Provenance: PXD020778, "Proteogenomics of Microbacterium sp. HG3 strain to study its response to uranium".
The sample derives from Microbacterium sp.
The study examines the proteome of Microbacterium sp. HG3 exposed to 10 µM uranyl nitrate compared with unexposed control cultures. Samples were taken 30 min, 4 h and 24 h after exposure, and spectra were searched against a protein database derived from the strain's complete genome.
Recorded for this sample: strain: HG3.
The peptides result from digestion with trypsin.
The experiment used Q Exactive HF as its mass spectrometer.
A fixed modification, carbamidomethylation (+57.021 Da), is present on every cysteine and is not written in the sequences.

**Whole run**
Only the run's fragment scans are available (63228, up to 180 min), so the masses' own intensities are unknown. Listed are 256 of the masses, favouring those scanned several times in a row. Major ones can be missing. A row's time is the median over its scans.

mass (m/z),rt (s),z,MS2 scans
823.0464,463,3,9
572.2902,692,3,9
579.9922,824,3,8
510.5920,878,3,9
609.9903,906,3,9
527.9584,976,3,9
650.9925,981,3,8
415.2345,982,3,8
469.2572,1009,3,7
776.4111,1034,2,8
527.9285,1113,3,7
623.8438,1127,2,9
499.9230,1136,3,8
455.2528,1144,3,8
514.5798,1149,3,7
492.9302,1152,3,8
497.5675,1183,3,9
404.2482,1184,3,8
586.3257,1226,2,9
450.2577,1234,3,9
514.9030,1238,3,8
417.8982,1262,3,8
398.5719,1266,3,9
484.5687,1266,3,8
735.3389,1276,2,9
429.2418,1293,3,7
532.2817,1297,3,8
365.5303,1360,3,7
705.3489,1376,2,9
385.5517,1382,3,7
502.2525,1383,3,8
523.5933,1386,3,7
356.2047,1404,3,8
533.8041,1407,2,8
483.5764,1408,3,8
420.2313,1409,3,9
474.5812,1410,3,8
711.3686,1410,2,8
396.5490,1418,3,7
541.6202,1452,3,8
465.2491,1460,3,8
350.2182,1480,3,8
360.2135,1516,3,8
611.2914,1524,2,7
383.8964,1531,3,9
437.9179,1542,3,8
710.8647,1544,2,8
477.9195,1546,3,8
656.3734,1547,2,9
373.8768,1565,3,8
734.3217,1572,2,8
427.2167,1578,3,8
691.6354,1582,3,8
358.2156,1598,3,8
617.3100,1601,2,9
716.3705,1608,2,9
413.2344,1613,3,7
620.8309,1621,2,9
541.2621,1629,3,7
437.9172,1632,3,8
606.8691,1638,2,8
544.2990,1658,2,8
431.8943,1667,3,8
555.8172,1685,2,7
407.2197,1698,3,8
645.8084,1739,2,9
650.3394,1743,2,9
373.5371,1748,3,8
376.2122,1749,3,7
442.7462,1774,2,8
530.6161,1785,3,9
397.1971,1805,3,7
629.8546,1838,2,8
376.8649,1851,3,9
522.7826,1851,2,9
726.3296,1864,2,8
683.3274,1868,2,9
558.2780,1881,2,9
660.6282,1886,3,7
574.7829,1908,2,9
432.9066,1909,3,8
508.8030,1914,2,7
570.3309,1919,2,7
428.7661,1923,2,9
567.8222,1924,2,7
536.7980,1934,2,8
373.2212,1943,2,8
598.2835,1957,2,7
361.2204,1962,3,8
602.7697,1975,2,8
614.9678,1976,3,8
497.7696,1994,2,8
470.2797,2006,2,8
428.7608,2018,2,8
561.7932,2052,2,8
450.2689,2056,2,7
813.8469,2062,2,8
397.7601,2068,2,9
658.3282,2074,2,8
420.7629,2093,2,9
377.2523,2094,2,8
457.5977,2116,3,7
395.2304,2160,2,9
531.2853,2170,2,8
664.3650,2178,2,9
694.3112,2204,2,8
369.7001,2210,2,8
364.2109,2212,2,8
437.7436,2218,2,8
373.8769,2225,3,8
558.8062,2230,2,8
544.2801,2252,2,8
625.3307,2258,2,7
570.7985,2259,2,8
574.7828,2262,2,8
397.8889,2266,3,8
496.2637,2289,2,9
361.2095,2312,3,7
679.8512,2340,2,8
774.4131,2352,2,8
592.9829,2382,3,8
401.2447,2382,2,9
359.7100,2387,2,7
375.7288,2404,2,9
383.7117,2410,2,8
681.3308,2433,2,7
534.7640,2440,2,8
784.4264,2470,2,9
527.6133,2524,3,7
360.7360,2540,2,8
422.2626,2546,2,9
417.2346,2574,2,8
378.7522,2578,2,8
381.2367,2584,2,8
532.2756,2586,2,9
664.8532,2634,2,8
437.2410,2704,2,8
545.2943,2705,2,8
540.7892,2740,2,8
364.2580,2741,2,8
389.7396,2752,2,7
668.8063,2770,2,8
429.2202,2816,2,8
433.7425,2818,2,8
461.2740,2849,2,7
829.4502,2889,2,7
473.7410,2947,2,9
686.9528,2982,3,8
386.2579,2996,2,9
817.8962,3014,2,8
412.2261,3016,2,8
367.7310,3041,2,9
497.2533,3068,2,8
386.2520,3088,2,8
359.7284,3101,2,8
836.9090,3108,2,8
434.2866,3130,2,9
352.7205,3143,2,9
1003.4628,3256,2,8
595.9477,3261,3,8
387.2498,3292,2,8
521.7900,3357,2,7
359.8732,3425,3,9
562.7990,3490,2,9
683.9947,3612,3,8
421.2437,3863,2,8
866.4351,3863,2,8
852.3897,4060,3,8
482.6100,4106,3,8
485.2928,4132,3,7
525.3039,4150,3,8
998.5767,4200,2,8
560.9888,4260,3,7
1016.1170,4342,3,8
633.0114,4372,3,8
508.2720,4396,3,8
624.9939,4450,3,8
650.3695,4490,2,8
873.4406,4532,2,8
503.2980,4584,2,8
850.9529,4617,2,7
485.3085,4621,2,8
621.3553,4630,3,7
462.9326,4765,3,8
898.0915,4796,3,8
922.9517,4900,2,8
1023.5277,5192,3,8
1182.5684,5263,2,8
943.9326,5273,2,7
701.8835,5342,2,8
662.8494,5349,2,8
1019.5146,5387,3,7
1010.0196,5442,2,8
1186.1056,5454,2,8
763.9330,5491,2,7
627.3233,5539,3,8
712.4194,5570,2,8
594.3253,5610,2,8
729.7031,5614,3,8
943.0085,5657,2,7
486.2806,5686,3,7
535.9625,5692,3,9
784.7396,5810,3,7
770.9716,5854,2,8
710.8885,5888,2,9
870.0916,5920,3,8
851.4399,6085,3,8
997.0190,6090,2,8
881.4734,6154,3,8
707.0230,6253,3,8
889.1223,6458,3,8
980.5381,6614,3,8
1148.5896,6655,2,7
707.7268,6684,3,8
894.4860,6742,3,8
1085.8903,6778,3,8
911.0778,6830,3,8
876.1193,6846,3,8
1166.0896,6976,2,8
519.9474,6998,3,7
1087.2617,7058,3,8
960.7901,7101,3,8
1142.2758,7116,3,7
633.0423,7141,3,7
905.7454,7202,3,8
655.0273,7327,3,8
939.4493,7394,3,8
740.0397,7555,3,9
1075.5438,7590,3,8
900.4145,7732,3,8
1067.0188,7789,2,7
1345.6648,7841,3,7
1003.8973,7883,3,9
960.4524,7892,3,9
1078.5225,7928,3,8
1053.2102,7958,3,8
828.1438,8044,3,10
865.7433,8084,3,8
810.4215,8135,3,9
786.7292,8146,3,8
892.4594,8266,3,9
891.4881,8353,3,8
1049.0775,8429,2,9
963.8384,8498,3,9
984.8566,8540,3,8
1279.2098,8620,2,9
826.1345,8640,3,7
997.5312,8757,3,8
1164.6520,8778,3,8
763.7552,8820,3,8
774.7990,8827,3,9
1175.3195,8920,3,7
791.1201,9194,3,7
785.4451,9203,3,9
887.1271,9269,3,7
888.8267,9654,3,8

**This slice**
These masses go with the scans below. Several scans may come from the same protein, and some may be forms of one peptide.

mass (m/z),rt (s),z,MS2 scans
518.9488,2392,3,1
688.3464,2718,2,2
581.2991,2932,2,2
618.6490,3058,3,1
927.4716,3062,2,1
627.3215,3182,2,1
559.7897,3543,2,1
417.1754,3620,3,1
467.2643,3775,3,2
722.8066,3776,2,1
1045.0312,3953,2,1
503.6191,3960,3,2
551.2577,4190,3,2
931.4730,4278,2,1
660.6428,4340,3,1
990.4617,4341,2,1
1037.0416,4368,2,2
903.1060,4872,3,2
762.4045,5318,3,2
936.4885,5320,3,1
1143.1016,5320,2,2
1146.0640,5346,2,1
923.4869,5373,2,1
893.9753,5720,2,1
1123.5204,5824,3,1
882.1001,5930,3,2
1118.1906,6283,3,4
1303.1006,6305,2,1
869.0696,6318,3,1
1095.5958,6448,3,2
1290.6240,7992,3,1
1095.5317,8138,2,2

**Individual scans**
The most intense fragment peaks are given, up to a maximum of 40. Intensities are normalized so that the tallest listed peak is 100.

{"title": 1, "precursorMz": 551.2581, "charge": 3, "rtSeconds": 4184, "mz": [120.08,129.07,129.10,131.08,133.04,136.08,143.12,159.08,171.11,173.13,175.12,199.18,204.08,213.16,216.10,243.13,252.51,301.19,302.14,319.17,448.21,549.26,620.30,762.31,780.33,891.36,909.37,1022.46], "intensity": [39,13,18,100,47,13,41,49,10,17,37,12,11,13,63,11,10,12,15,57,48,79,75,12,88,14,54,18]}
Peptide matches: {"SAGLSDVLECATEGSR": "firm, 99%"}
Explained peaks: 129.07 int(AG) | 131.08 a_2 | 133.04 imm C(cam) | 143.12 int(GL-CO) | 159.08 b_2 | 171.11 int(GL) | 175.12 y_1 | 213.16 int(VL) | 216.10 b_3 | 243.13 int(LE) | 302.14 y_6-NH3 2+ | 319.17 y_3 | 448.21 y_4 | 549.26 y_5 | 620.30 y_6 | 762.31 y_7-H2O | 780.33 y_7 | 891.36 y_8-H2O | 909.37 y_8 | 1022.46 y_9

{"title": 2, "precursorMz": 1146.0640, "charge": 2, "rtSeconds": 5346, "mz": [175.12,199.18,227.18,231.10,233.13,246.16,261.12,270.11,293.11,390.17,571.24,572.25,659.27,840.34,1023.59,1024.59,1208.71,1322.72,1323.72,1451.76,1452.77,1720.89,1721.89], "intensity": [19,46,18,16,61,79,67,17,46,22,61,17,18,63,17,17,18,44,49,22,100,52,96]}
Peptide matches: {"LRIEPTDVVAIDEPGDPYEY": "tentative, 60%"}
From: TIGR03943 family protein (F6W70_00450, A0A4Y4B8Z3, Microbacterium maritypicum), if the peptide is right
Explained peaks: 270.11 int(PGD) | 293.11 y_2-H2O | 390.17 int(PYE) | 571.24 y_4 | 840.34 y_7 | 1023.59 b_9 | 1322.72 b_12 | 1323.72 b_12 M+1 | 1451.76 b_13 | 1720.89 b_16 | 1721.89 b_16 M+1

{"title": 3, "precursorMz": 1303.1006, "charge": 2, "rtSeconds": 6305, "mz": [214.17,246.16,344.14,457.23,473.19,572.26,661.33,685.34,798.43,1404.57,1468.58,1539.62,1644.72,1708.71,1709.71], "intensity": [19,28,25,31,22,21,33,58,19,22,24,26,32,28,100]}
Peptide matches: {"LDDLEVLVGLANEM[Oxidation]GDEDSAQEAR": "good, 90%"}
Explained peaks: 246.16 y_2 | 344.14 b_3 | 457.23 b_4 | 473.19 int(DDLE) | 661.33 y_6 | 685.34 b_6 | 798.43 b_7 | 1644.72 y_16-CH4SO | 1708.71 y_16

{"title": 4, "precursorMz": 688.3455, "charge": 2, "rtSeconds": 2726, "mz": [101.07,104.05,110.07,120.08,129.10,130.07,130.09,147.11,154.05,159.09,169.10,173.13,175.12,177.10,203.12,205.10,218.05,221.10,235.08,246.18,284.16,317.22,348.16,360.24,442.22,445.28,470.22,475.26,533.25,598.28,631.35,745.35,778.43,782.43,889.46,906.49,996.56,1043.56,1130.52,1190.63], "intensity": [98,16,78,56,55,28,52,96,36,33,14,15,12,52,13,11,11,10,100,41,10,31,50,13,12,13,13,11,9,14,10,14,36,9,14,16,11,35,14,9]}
Peptide matches: {"GFQHQFWQAVK": "good, 90%"}
From: ABC transporter substrate-binding protein (NMQ05_16040, A0ACD4B5K0, Microbacterium maritypicum)
Explained peaks: 101.07 imm Q | 110.07 imm H | 120.08 imm F | 129.10 y_1-H2O | 130.09 y_1-NH3 | 147.11 y_1 | 159.09 imm W | 177.10 a_2 | 205.10 b_2 | 246.18 y_2 | 317.22 y_3 | 442.22 a_4 | 445.28 y_4 | 470.22 b_4 | 533.25 int(FWQA) | 598.28 b_5 | 631.35 y_5 | 745.35 b_6 | 778.43 y_6 | 889.46 y_7-NH3 | 906.49 y_7 | 1043.56 y_8 | 1130.52 b_9

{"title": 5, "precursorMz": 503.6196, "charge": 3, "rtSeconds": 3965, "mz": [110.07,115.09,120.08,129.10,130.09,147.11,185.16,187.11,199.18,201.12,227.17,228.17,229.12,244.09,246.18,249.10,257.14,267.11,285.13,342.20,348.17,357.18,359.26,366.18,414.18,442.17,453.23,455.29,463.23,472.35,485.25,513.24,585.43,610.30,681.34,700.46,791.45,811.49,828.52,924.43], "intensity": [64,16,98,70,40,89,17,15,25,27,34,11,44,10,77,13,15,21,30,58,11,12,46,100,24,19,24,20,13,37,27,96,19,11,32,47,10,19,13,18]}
Peptide matches: {"VEHFPAQDLLIVK": "firm, 99%"}
From: Ribosome maturation factor RimM (rimM, A0ACD4B1K8, Microbacterium maritypicum)
Explained peaks: 110.07 imm H | 120.08 imm F | 129.10 y_1-H2O | 130.09 y_1-NH3 | 147.11 y_1 | 199.18 int(LL-CO) | 201.12 a_2 | 227.17 int(LL) | 228.17 y_2-H2O | 229.12 b_2 | 244.09 int(QD) | 246.18 y_2 | 249.10 int(EH-H2O) | 257.14 int(HF-CO) | 267.11 int(EH) | 285.13 int(HF) | 342.20 int(DLL) | 348.17 b_3-H2O | 357.18 int(QDL) | 359.26 y_3 | 366.18 b_3 | 414.18 int(EHF) | 455.29 int(DLLI) | 472.35 y_4 | 485.25 a_4 | 513.24 b_4 | 585.43 y_5 | 610.30 b_5 | 681.34 b_6 | 700.46 y_6 | 811.49 y_7-NH3 | 828.52 y_7 | 924.43 b_8

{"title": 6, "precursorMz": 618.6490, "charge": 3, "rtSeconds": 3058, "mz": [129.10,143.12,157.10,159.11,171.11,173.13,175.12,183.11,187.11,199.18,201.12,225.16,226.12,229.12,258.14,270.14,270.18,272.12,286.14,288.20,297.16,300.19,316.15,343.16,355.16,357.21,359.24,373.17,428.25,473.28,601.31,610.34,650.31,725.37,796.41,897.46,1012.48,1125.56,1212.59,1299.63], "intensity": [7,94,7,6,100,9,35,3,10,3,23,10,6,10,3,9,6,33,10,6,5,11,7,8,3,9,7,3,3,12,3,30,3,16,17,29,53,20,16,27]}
Peptide matches: {"VAVGDISSLDTADHNAIR": "firm, 99%"}
Explained peaks: 129.10 int(VG-CO) | 143.12 a_2 | 157.10 int(VG) | 171.11 b_2 | 173.13 int(IS-CO) | 175.12 y_1 | 183.11 int(IS-H2O) | 201.12 int(IS) | 229.12 int(DI) | 270.18 b_3 | 272.12 int(VGD) | 286.14 int(GDI) | 288.20 y_2 | 316.15 int(DIS) | 343.16 int(AVGD) | 359.24 y_3 | 373.17 int(GDIS) | 473.28 y_4 | 610.34 y_5 | 650.31 y_12 2+ | 725.37 y_6 | 796.41 y_7 | 897.46 y_8 | 1012.48 y_9 | 1125.56 y_10 | 1212.59 y_11 | 1299.63 y_12

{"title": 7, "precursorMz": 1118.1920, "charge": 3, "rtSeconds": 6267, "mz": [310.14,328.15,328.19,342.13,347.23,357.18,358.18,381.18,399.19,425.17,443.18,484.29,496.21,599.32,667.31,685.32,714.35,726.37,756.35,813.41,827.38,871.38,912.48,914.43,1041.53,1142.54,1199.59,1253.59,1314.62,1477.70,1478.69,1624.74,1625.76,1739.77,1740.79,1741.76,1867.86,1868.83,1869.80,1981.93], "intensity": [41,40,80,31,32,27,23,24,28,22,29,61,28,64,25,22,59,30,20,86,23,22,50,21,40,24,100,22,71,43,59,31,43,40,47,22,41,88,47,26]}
Peptide matches: {"IVDPETASAQAASMLGADFYDGTEVVDDHTVK": "good, 90%"}
Explained peaks: 310.14 int(PET-H2O) | 328.15 int(PET) | 328.19 b_3 | 342.13 int(DPE) | 347.23 y_3 | 357.18 int(LGAD) | 358.18 int(ASAQ) | 399.19 int(PETA) | 443.18 int(DPET) | 484.29 y_4 | 599.32 y_5 | 714.35 y_6 | 726.37 b_7 | 813.41 b_8 | 912.48 y_8 | 1041.53 y_9 | 1199.59 y_11 | 1314.62 y_12 | 1477.70 y_13 | 1478.69 y_13 M+1 | 1624.74 y_14 | 1625.76 y_14 M+1 | 1739.77 y_15 | 1740.79 y_15 M+1 | 1867.86 y_17

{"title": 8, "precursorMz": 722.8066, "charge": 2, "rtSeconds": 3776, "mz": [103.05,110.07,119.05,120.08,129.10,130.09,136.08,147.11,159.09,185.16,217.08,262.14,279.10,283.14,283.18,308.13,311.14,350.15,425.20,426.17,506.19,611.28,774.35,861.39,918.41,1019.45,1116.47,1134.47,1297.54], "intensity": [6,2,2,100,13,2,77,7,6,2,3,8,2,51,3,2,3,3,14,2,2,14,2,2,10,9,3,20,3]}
Peptide matches: {"FYDTGSYWYDK": "firm, 99%"}
From: ABC transporter substrate-binding protein (NMQ05_16040, A0ACD4B5K0, Microbacterium maritypicum)
Explained peaks: 120.08 imm F | 129.10 y_1-H2O | 130.09 y_1-NH3 | 136.08 imm Y | 147.11 y_1 | 159.09 imm W | 217.08 int(DT) | 262.14 y_2 | 279.10 int(YD) | 283.14 a_2 | 308.13 int(GSY) | 311.14 b_2 | 350.15 int(YW) | 425.20 y_3 | 426.17 b_3 | 611.28 y_4 | 774.35 y_5 | 918.41 y_7 | 1019.45 y_8 | 1116.47 y_9-H2O | 1134.47 y_9 | 1297.54 y_10

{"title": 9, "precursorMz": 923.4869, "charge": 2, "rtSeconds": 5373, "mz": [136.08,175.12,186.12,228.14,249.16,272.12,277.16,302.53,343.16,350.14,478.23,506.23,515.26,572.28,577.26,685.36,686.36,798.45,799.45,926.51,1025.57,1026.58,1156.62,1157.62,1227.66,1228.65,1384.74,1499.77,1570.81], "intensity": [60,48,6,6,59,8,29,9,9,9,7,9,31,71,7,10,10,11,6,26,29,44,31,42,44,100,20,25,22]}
Peptide matches: {"IYADGVAMVQLLGPQDR": "good, 90%"}
From: PhoH-like protein (F6W70_09560, A0A4Y4B337, Microbacterium maritypicum)
Explained peaks: 136.08 imm Y | 175.12 y_1 | 228.14 int(VQ) | 249.16 a_2 | 272.12 int(DGV) | 277.16 b_2 | 343.16 int(ADGV) | 350.14 int(YAD) | 515.26 y_4 | 572.28 y_5 | 685.36 y_6 | 798.45 y_7 | 926.51 y_8 | 1025.57 y_9 | 1156.62 y_10 | 1157.62 y_10 M+1 | 1227.66 y_11

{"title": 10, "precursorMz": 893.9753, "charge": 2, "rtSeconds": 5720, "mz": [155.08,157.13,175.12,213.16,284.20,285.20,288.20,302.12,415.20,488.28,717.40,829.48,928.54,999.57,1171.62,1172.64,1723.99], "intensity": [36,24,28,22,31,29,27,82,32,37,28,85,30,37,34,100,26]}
Peptide matches: {"LSPGM[Oxidation]LGDAVLLDAELR picked at isotope +1": "good, 85%"}
Explained peaks: 155.08 int(PG) | 175.12 y_1 | 213.16 int(VL) | 284.20 int(AVL) | 288.20 y_2 | 302.12 int(PGM[Oxidation]) | 415.20 int(PGM[Oxidation]L) | 488.28 y_4 | 829.48 y_7 | 928.54 y_8 | 999.57 y_9 | 1171.62 y_11

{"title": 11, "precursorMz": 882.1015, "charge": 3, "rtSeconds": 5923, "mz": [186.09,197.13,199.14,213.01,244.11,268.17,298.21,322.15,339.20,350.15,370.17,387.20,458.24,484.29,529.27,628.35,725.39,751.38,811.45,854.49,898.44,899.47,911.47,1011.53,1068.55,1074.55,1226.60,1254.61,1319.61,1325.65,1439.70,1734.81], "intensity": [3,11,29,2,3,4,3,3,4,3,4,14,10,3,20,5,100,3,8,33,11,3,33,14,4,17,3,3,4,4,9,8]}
Peptide matches: {"VVVSDGGHFIGWANMYWPVAAPDR": "firm, 99%"}
From: Thiamine pyrophosphate-binding protein (NMQ05_05720, A0ACD4B9P6, Microbacterium maritypicum)
Explained peaks: 186.09 int(AN) | 197.13 int(PV) | 199.14 b_2 | 244.11 int(GW) | 268.17 int(PVA) | 298.21 b_3 | 322.15 int(YW-CO) | 339.20 int(PVAA) | 350.15 int(YW) | 370.17 y_3-NH3 | 387.20 y_3 | 458.24 y_4 | 529.27 y_5 | 628.35 y_6 | 725.39 y_7 | 751.38 b_8 | 898.44 b_9 | 911.47 y_8 | 1011.53 b_10 | 1068.55 b_11 | 1074.55 y_9 | 1254.61 b_12 | 1319.61 y_11 | 1325.65 b_13 | 1439.70 b_14

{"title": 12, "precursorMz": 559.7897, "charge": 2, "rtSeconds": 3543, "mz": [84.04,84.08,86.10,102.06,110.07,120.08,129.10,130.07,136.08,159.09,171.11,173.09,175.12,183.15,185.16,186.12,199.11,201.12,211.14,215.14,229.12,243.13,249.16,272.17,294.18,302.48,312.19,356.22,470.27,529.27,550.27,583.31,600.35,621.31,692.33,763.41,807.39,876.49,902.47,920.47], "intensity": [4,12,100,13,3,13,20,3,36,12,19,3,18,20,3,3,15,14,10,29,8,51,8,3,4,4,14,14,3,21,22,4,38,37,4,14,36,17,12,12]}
Peptide matches: {"TPLWAGGGGFR": "firm, 99%"}
Explained peaks: 86.10 imm L/I | 120.08 imm F | 159.09 imm W | 171.11 a_2 | 175.12 y_1 | 183.15 int(PL-CO) | 199.11 b_2 | 211.14 int(PL) | 294.18 b_3-H2O | 312.19 b_3 | 550.27 y_6 | 621.31 y_7 | 807.39 y_8 | 920.47 y_9

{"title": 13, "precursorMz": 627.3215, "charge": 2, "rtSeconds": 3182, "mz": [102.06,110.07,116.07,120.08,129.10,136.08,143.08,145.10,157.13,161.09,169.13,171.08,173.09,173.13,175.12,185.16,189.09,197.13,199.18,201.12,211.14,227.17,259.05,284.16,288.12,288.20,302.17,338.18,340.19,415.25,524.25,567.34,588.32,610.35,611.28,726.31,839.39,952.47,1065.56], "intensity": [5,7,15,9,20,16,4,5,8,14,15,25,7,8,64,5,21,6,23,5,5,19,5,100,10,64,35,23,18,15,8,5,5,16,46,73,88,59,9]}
Peptide matches: {"STLLLDSGEYR": "firm, 99%"}
From: NAD(P)/FAD-dependent oxidoreductase (PWF71_03840, A0AAJ6APK9, Microbacterium maritypicum)
Explained peaks: 102.06 imm E | 136.08 imm Y | 161.09 a_2 | 171.08 b_2-H2O | 175.12 y_1 | 189.09 b_2 | 199.18 int(LL-CO) | 227.17 int(LL) | 284.16 b_3-H2O | 302.17 b_3 | 338.18 y_2 | 415.25 b_4 | 524.25 y_4 | 611.28 y_5 | 726.31 y_6 | 839.39 y_7 | 952.47 y_8 | 1065.56 y_9

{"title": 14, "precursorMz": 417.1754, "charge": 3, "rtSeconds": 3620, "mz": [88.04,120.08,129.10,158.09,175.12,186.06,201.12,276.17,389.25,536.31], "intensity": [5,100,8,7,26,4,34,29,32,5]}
Peptide matches: {"SEVSTGM[Oxidation]DHDR": "tentative, 45%"}
From: Sugar-binding domain-containing protein (PWF71_16640, A0AAJ5VAX8, Microbacterium maritypicum), if the peptide is right
Explained peaks: 88.04 imm D | 158.09 y_1-NH3 | 175.12 y_1

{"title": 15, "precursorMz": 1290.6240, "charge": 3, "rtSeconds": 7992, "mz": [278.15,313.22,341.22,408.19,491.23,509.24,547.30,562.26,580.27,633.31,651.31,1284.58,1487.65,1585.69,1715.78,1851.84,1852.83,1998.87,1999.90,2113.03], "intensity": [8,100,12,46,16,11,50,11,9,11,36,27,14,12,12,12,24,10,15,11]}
Peptide matches: {"LAGVPYFTAAPDVLDEVLFHEVSDSSATEFDAAMVR": "tentative, 60%"}
Explained peaks: 313.22 a_4 | 341.22 b_4 | 408.19 int(PYF) | 509.24 int(PYFT) | 547.30 y_5 | 580.27 int(PYFTA) | 651.31 int(PYFTAA) | 1284.58 y_12 | 1585.69 y_15 | 1851.84 y_17 | 1852.83 y_17 M+1 | 1998.87 y_18

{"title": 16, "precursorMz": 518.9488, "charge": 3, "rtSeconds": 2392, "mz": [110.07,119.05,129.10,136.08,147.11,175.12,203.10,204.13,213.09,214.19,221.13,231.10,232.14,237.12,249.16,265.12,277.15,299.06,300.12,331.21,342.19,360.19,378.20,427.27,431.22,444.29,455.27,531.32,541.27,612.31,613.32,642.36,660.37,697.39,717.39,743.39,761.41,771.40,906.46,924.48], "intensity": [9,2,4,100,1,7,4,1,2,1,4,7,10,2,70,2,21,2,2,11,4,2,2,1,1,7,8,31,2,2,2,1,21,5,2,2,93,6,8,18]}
Peptide matches: {"LTSDDVVRHSLVGR picked at isotope +1": "fair, 70%"}
From: PhoH-like protein (F6W70_09560, A0A4Y4B337, Microbacterium maritypicum), if the peptide is right
Explained peaks: 110.07 imm H | 175.12 y_1 | 232.14 y_2 | 331.21 y_3 | 444.29 y_4 | 531.32 y_5

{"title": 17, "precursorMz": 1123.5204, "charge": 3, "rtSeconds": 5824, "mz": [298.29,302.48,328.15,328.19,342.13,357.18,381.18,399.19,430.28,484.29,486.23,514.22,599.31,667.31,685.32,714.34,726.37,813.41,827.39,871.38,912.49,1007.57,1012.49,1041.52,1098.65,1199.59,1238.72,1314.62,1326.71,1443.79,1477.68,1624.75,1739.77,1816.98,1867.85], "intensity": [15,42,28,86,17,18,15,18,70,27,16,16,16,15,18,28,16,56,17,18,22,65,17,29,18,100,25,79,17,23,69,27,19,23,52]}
Against scan 7, this peptide measures about 15.99 Da heavier. Recurring here: that scan's y_8, y_9, y_11, y_12, y_13, y_14, y_15 and y_17.
Peptide matches: {"IVDPETASAQAASM[Oxidation]LGADFYDGTEVVDDHTVK": "good, 90%"}
Explained peaks: 328.15 int(PET) | 328.19 b_3 | 342.13 int(DPE) | 357.18 int(LGAD) | 399.19 int(PETA) | 484.29 y_4 | 599.31 y_5 | 714.34 y_6 | 726.37 b_7 | 813.41 b_8 | 912.49 y_8 | 1012.49 b_10 | 1041.52 y_9 | 1199.59 y_11 | 1314.62 y_12 | 1477.68 y_13 | 1624.75 y_14 | 1739.77 y_15 | 1867.85 y_17

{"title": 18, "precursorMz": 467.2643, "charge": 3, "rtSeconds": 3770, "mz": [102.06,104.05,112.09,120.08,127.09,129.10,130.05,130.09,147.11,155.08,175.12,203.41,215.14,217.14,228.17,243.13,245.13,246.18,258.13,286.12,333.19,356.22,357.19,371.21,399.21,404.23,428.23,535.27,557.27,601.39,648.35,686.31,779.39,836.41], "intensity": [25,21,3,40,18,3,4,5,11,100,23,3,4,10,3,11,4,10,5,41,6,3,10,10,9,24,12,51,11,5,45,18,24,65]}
Peptide matches: {"RAEAEELLEIVK": "good, 90%"}
Explained peaks: 102.06 imm E | 112.09 imm R-NH3 | 129.10 y_1-H2O | 130.09 y_1-NH3 | 147.11 y_1 | 228.17 y_2-H2O | 246.18 y_2 | 357.19 b_3 | 428.23 b_4 | 557.27 b_5 | 601.39 y_5 | 686.31 b_6

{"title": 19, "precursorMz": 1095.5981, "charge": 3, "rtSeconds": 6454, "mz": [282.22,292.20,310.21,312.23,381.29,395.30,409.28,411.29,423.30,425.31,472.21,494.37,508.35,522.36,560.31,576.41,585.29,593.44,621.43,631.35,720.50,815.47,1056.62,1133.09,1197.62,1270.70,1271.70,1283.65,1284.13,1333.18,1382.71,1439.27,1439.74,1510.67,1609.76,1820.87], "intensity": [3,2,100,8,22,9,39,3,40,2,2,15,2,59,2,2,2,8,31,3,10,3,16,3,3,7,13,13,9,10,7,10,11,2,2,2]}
Peptide matches: {"VPLVLVVGDEPTSGPRPWDVDQIALASAVGAR": "good, 90%"}
From: Thiamine pyrophosphate-binding protein (NMQ05_05720, A0ACD4B9P6, Microbacterium maritypicum)
Explained peaks: 282.22 a_3 | 292.20 b_3-H2O | 310.21 b_3 | 312.23 int(VLV) | 381.29 a_4 | 409.28 b_4 | 411.29 int(VLVV) | 423.30 int(PLVL) | 425.31 int(LVLV) | 494.37 a_5 | 522.36 b_5 | 560.31 y_6 | 593.44 a_6 | 621.43 b_6 | 631.35 y_7 | 720.50 b_7 | 815.47 y_9 | 1056.62 y_11 | 1270.70 y_13

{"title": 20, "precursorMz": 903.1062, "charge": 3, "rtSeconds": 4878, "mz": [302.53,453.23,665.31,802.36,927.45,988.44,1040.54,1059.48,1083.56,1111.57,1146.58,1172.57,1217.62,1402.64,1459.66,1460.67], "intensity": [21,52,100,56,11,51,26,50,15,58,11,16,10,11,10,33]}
Peptide matches: {"DGELRDQLLAHGTELAWHPDFMR": "firm, 99%"}
Explained peaks: 453.23 y_3 | 665.31 y_5 | 802.36 y_6 | 927.45 b_8 | 988.44 y_7 | 1040.54 b_9 | 1059.48 y_8 | 1111.57 b_10 | 1172.57 y_9 | 1402.64 y_11 | 1459.66 y_12

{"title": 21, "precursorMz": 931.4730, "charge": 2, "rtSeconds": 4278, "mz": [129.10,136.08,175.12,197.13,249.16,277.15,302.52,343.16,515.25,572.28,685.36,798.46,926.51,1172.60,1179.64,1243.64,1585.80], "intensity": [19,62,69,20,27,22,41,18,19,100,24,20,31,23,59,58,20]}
Relative to scan 9, the neutral mass is about 15.97 Da heavier. The peaks in common include scan 9's b_2, y_1, y_4, y_5, y_6, y_7 and y_8. Shifted by that mass: scan 9's y_10 to 1172.60, y_11 to 1243.64.
Peptide matches: {"IYADGVAM[Oxidation]VQLLGPQDR": "good, 90%"}
From: PhoH-like protein (F6W70_09560, A0A4Y4B337, Microbacterium maritypicum)
Explained peaks: 136.08 imm Y | 175.12 y_1 | 249.16 a_2 | 277.15 b_2 | 343.16 int(ADGV) | 515.25 y_4 | 572.28 y_5 | 685.36 y_6 | 798.46 y_7 | 926.51 y_8 | 1172.60 y_10 | 1179.64 y_11-CH4SO | 1243.64 y_11 | 1585.80 y_15

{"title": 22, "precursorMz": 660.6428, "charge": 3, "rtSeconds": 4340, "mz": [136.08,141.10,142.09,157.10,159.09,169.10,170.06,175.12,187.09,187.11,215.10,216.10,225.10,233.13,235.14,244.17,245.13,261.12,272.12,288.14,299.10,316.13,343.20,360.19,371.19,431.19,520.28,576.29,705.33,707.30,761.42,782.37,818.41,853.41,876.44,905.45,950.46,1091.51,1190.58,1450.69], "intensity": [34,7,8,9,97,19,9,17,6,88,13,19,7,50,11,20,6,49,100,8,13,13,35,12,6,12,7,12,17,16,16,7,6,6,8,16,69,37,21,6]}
Peptide matches: {"DVWEPYVGESIEYTHR": "firm, 99%"}
Explained peaks: 136.08 imm Y | 159.09 imm W | 175.12 y_1 | 187.11 a_2 | 215.10 b_2 | 360.19 int(PYV) | 576.29 y_4 | 705.33 y_5 | 818.41 y_6 | 905.45 y_7 | 1091.51 y_9 | 1190.58 y_10 | 1450.69 y_12
Likely co-fragmented peptide: VGDVPAFDFEPK, charge 2, m/z 660.83; its peaks: 157.10 b_2 | 244.17 y_2 | 272.12 b_3 | 371.19 b_4 | 520.28 y_4 | 782.37 y_6 | 853.41 y_7 | 950.46 y_8

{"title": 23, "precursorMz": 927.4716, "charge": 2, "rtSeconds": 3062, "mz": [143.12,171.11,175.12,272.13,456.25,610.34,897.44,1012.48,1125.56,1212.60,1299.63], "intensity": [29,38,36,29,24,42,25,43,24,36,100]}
The same neutral mass as scan 6, at another charge and at about the same time. Recurring here: that scan's b_2, y_1, y_5, y_9, y_10, y_11 and y_12.
Peptide matches: {"VAVGDISSLDTADHNAIR": "good, 90%"}
Explained peaks: 143.12 a_2 | 171.11 b_2 | 175.12 y_1 | 272.13 int(VGD) | 610.34 y_5 | 1012.48 y_9 | 1125.56 y_10 | 1212.60 y_11 | 1299.63 y_12

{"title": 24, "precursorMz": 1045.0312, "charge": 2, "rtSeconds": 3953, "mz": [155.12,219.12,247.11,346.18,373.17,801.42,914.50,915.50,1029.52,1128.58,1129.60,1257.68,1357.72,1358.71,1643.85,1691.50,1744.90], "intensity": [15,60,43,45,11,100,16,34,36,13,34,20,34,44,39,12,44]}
Peptide matches: {"M[Oxidation]VVTGDITQVDLPQGSSGLR": "good, 90%"}
From: PhoH-like protein (F6W70_09560, A0A4Y4B337, Microbacterium maritypicum)
Explained peaks: 219.12 a_2 | 247.11 b_2 | 346.18 b_3 | 373.17 int(VTGD) | 801.42 y_8 | 914.50 y_9 | 1029.52 y_10 | 1128.58 y_11 | 1357.72 y_13

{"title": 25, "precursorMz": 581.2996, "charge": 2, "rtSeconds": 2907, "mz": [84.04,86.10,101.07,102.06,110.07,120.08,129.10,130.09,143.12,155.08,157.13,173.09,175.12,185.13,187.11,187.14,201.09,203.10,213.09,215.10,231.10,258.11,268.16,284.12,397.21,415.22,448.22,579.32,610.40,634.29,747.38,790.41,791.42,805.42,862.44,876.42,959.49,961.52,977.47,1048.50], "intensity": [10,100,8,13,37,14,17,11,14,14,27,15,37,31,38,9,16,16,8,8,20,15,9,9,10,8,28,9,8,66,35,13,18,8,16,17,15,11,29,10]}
Peptide matches: {"LATEIWGSER": "firm, 99%"}
Explained peaks: 84.04 imm E-H2O | 86.10 imm L/I | 102.06 imm E | 155.08 int(AT-H2O) | 157.13 a_2 | 173.09 int(AT) | 175.12 y_1 | 185.13 b_2 | 203.10 int(TE-CO) | 213.09 int(TE-H2O) | 231.10 int(TE) | 268.16 b_3-H2O | 397.21 b_4-H2O | 415.22 b_4 | 448.22 y_4 | 634.29 y_5 | 747.38 y_6 | 876.42 y_7 | 977.47 y_8 | 1048.50 y_9

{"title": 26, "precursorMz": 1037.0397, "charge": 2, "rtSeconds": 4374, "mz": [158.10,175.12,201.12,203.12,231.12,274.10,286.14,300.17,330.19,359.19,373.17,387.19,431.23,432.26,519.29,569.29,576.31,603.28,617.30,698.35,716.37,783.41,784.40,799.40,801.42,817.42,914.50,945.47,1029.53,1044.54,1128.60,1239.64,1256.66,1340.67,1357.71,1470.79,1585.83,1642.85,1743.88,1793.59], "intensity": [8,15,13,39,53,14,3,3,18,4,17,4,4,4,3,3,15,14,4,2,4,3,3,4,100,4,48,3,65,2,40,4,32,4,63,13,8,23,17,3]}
Relative to scan 24, the neutral mass is about 15.98 Da lighter. The peaks in common include scan 24's y_8, y_9, y_10, y_11 and y_13.
Peptide matches: {"MVVTGDITQVDLPQGSSGLR": "firm, 99%"}
From: PhoH-like protein (F6W70_09560, A0A4Y4B337, Microbacterium maritypicum)
Explained peaks: 175.12 y_1 | 201.12 int(VT) | 203.12 a_2 | 231.12 b_2 | 274.10 int(TGD) | 286.14 int(GDI) | 330.19 b_3 | 373.17 int(VTGD) | 387.19 int(TGDI) | 431.23 b_4 | 432.26 y_4 | 519.29 y_5 | 576.31 y_6 | 603.28 b_6 | 698.35 b_7-H2O | 716.37 b_7 | 783.41 y_8-H2O | 784.40 y_8-NH3 | 799.40 b_8-H2O | 801.42 y_8 | 817.42 b_8 | 914.50 y_9 | 945.47 b_9 | 1029.53 y_10 | 1044.54 b_10 | 1128.60 y_11 | 1239.64 y_12-NH3 | 1256.66 y_12 | 1340.67 y_13-NH3 | 1357.71 y_13 | 1470.79 y_14 | 1585.83 y_15 | 1642.85 y_16 | 1743.88 y_17

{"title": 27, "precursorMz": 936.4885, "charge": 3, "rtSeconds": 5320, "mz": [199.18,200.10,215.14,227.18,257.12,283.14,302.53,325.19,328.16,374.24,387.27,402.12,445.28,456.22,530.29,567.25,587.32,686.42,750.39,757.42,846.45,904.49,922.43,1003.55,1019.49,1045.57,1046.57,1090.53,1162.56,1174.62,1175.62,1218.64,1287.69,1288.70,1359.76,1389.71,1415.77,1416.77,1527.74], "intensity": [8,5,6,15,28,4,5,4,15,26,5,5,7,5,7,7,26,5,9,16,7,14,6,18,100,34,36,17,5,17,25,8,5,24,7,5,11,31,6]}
Peptide matches: {"TLGQKEYVDAIEENTIVFGIGPAGTGK": "good, 90%"}
From: PhoH-like protein (F6W70_09560, A0A4Y4B337, Microbacterium maritypicum)
Explained peaks: 215.14 b_2 | 530.29 y_6 | 587.32 y_7 | 757.42 y_9 | 904.49 y_10 | 1003.55 y_11 | 1218.64 b_11

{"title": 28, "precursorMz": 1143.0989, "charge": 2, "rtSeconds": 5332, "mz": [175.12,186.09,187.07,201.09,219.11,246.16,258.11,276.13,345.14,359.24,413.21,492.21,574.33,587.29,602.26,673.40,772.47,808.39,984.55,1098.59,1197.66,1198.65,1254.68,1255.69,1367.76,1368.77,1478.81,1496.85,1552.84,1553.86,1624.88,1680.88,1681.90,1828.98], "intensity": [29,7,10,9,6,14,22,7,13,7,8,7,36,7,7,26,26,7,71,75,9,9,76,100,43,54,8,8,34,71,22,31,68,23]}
Peptide matches: {"LSGEAFGAGQLGVNPDVVSQIAR": "firm, 99%"}
Explained peaks: 175.12 y_1 | 186.09 int(GQ) | 187.07 int(GE) | 201.09 int(EA) | 219.11 int(AF) | 246.16 y_2 | 258.11 int(GEA) | 276.13 int(AFG) | 345.14 int(SGEA) | 359.24 y_3 | 574.33 y_5 | 587.29 b_6-H2O | 673.40 y_6 | 772.47 y_7 | 984.55 y_9 | 1098.59 y_10 | 1197.66 y_11 | 1254.68 y_12 | 1255.69 y_12 M+1 | 1367.76 y_13 | 1368.77 y_13 M+1 | 1478.81 y_14-NH3 | 1552.84 y_15

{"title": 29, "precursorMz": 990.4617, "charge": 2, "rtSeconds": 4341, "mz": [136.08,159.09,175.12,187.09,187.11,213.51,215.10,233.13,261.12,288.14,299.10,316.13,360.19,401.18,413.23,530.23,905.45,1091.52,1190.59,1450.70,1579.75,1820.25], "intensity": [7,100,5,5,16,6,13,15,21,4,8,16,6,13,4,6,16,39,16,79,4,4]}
Same neutral mass as scan 22, in a different charge state and at about the same time. Recurring here: that scan's b_2, y_1, y_7, y_9, y_10 and y_12.
Peptide matches: {"DVWEPYVGESIEYTHR": "firm, 99%"}
Explained peaks: 136.08 imm Y | 159.09 imm W | 175.12 y_1 | 187.11 a_2 | 215.10 b_2 | 233.13 int(PY-CO) | 261.12 int(PY) | 288.14 int(WE-CO) | 316.13 int(WE) | 360.19 int(PYV) | 401.18 b_3 | 413.23 y_3 | 530.23 b_4 | 905.45 y_7 | 1091.52 y_9 | 1190.59 y_10 | 1450.70 y_12 | 1579.75 y_13

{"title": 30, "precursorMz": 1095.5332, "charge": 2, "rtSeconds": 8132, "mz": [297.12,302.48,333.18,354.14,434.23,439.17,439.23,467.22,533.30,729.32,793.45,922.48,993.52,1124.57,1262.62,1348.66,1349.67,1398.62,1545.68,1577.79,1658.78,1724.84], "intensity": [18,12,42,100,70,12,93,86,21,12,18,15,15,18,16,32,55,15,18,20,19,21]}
Peptide matches: {"[Gln->pyro-Glu]-QNAGIFDISHMAEFLVTGEK": "firm, 99%"}
Explained peaks: 297.12 b_3 | 333.18 y_3 | 354.14 b_4 | 434.23 y_4 | 439.23 a_5 | 467.22 b_5 | 533.30 y_5 | 729.32 b_7 | 793.45 y_7 | 922.48 y_8 | 993.52 y_9 | 1124.57 y_10 | 1348.66 y_12

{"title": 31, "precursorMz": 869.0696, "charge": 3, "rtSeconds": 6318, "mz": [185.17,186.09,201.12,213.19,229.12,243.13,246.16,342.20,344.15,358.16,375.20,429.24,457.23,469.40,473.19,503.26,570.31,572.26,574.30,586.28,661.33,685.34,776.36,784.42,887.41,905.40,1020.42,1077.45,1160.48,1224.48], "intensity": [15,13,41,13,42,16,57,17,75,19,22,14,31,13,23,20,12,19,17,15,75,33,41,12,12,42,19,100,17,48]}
Same neutral mass as scan 3, at another charge and at about the same time. Shared peaks include scan 3's b_3, b_4, b_6, y_2 and y_6.
Peptide matches: {"LDDLEVLVGLANEM[Oxidation]GDEDSAQEAR": "firm, 99%"}
Explained peaks: 186.09 int(AN) | 201.12 a_2 | 229.12 b_2 | 243.13 int(LE) | 246.16 y_2 | 342.20 int(LEV) | 344.15 b_3 | 358.16 int(DLE) | 375.20 y_3 | 429.24 a_4 | 457.23 b_4 | 473.19 int(DDLE) | 503.26 y_4 | 574.30 y_5 | 586.28 b_5 | 661.33 y_6 | 685.34 b_6 | 776.36 y_7 | 905.40 y_8 | 1020.42 y_9 | 1077.45 y_10 | 1160.48 y_11-CH4SO | 1224.48 y_11

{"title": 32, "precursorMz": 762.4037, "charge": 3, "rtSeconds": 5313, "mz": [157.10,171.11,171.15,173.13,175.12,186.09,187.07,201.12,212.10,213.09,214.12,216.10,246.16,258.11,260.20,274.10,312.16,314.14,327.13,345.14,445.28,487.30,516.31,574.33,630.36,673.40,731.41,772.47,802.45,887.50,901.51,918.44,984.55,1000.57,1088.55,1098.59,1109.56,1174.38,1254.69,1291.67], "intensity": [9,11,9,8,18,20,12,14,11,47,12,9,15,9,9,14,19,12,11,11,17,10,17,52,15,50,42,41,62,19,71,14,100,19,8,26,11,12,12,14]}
Same neutral mass as scan 28, in a different charge state and at about the same time. Recurring here: scan 28's y_1, y_2, y_5, y_6, y_7, y_9, y_10 and y_12.
Peptide matches: {"LSGEAFGAGQLGVNPDVVSQIAR": "firm, 99%"}
Explained peaks: 157.10 int(GV) | 171.11 int(LG) | 173.13 a_2 | 175.12 y_1 | 186.09 int(GQ) | 187.07 int(GE) | 201.12 b_2 | 212.10 int(NP) | 213.09 int(PD) | 214.12 int(VN) | 216.10 int(SQ) | 246.16 y_2 | 258.11 int(GEA) | 274.10 int(SGE) | 312.16 int(PDV) | 327.13 int(NPD) | 345.14 int(SGEA) | 487.30 y_4 | 574.33 y_5 | 673.40 y_6 | 772.47 y_7 | 887.50 y_8 | 918.44 b_10 | 984.55 y_9 | 1088.55 b_12 | 1098.59 y_10 | 1254.69 y_12

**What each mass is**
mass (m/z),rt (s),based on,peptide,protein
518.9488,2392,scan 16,LTSDDVVRHSLVGR picked at isotope +1 (uncertain),"PhoH-like protein (A0A4Y4B337), if the peptide is right"
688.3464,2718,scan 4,GFQHQFWQAVK,ABC transporter substrate-binding protein (A0ACD4B5K0)
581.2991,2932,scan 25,LATEIWGSER,-
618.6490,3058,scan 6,VAVGDISSLDTADHNAIR,-
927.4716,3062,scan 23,VAVGDISSLDTADHNAIR,-
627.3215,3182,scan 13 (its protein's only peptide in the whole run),STLLLDSGEYR,NAD(P)/FAD-dependent oxidoreductase (A0AAJ6APK9) (rests on one peptide)
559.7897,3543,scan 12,TPLWAGGGGFR,-
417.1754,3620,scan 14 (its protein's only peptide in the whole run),SEVSTGM[Oxidation]DHDR (only a guess),"Sugar-binding domain-containing protein (A0AAJ5VAX8), if the peptide is right (rests on one peptide)"
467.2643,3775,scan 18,RAEAEELLEIVK,-
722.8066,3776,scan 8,FYDTGSYWYDK,ABC transporter substrate-binding protein (A0ACD4B5K0)
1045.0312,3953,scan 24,M[Oxidation]VVTGDITQVDLPQGSSGLR,PhoH-like protein (A0A4Y4B337)
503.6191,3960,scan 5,VEHFPAQDLLIVK,rimM
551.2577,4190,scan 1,SAGLSDVLECATEGSR,-
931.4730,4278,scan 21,IYADGVAM[Oxidation]VQLLGPQDR,PhoH-like protein (A0A4Y4B337)
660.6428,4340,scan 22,DVWEPYVGESIEYTHR,-
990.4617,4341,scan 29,DVWEPYVGESIEYTHR,-
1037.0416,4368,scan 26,MVVTGDITQVDLPQGSSGLR,PhoH-like protein (A0A4Y4B337)
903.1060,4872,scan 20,DGELRDQLLAHGTELAWHPDFMR,-
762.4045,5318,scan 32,LSGEAFGAGQLGVNPDVVSQIAR,-
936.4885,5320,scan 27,TLGQKEYVDAIEENTIVFGIGPAGTGK,PhoH-like protein (A0A4Y4B337)
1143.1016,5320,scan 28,LSGEAFGAGQLGVNPDVVSQIAR,-
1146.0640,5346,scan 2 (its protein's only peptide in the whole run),LRIEPTDVVAIDEPGDPYEY (uncertain),"TIGR03943 family protein (A0A4Y4B8Z3), if the peptide is right (rests on one peptide)"
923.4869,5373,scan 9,IYADGVAMVQLLGPQDR,PhoH-like protein (A0A4Y4B337)
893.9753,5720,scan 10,LSPGM[Oxidation]LGDAVLLDAELR picked at isotope +1,-
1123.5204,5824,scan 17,IVDPETASAQAASM[Oxidation]LGADFYDGTEVVDDHTVK,-
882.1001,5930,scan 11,VVVSDGGHFIGWANMYWPVAAPDR,Thiamine pyrophosphate-binding protein (A0ACD4B9P6)
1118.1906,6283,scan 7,IVDPETASAQAASMLGADFYDGTEVVDDHTVK,-
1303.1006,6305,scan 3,LDDLEVLVGLANEM[Oxidation]GDEDSAQEAR,-
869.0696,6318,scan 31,LDDLEVLVGLANEM[Oxidation]GDEDSAQEAR,-
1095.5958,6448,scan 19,VPLVLVVGDEPTSGPRPWDVDQIALASAVGAR,Thiamine pyrophosphate-binding protein (A0ACD4B9P6)
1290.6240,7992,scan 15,LAGVPYFTAAPDVLDEVLFHEVSDSSATEFDAAMVR (uncertain),-
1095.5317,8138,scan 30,[Gln->pyro-Glu]-QNAGIFDISHMAEFLVTGEK,-

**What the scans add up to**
- Scans 4 and 8: 2 peptides of ABC transporter substrate-binding protein (NMQ05_16040, A0ACD4B5K0, Microbacterium maritypicum). These scans cover residues 52-62 and 308-318 of its 332 residues.
- Scans 9, 21, 24, 26 and 27: 3 peptides of PhoH-like protein (F6W70_09560, A0A4Y4B337, Microbacterium maritypicum). These scans cover residues 23-39, 129-155 and 272-291 of its 370 residues. Scan 16 may belong here too.
- Scans 11 and 19: 2 peptides of Thiamine pyrophosphate-binding protein (NMQ05_05720, A0ACD4B9P6, Microbacterium maritypicum). These scans cover residues 91-122 and 375-398 of its 549 residues.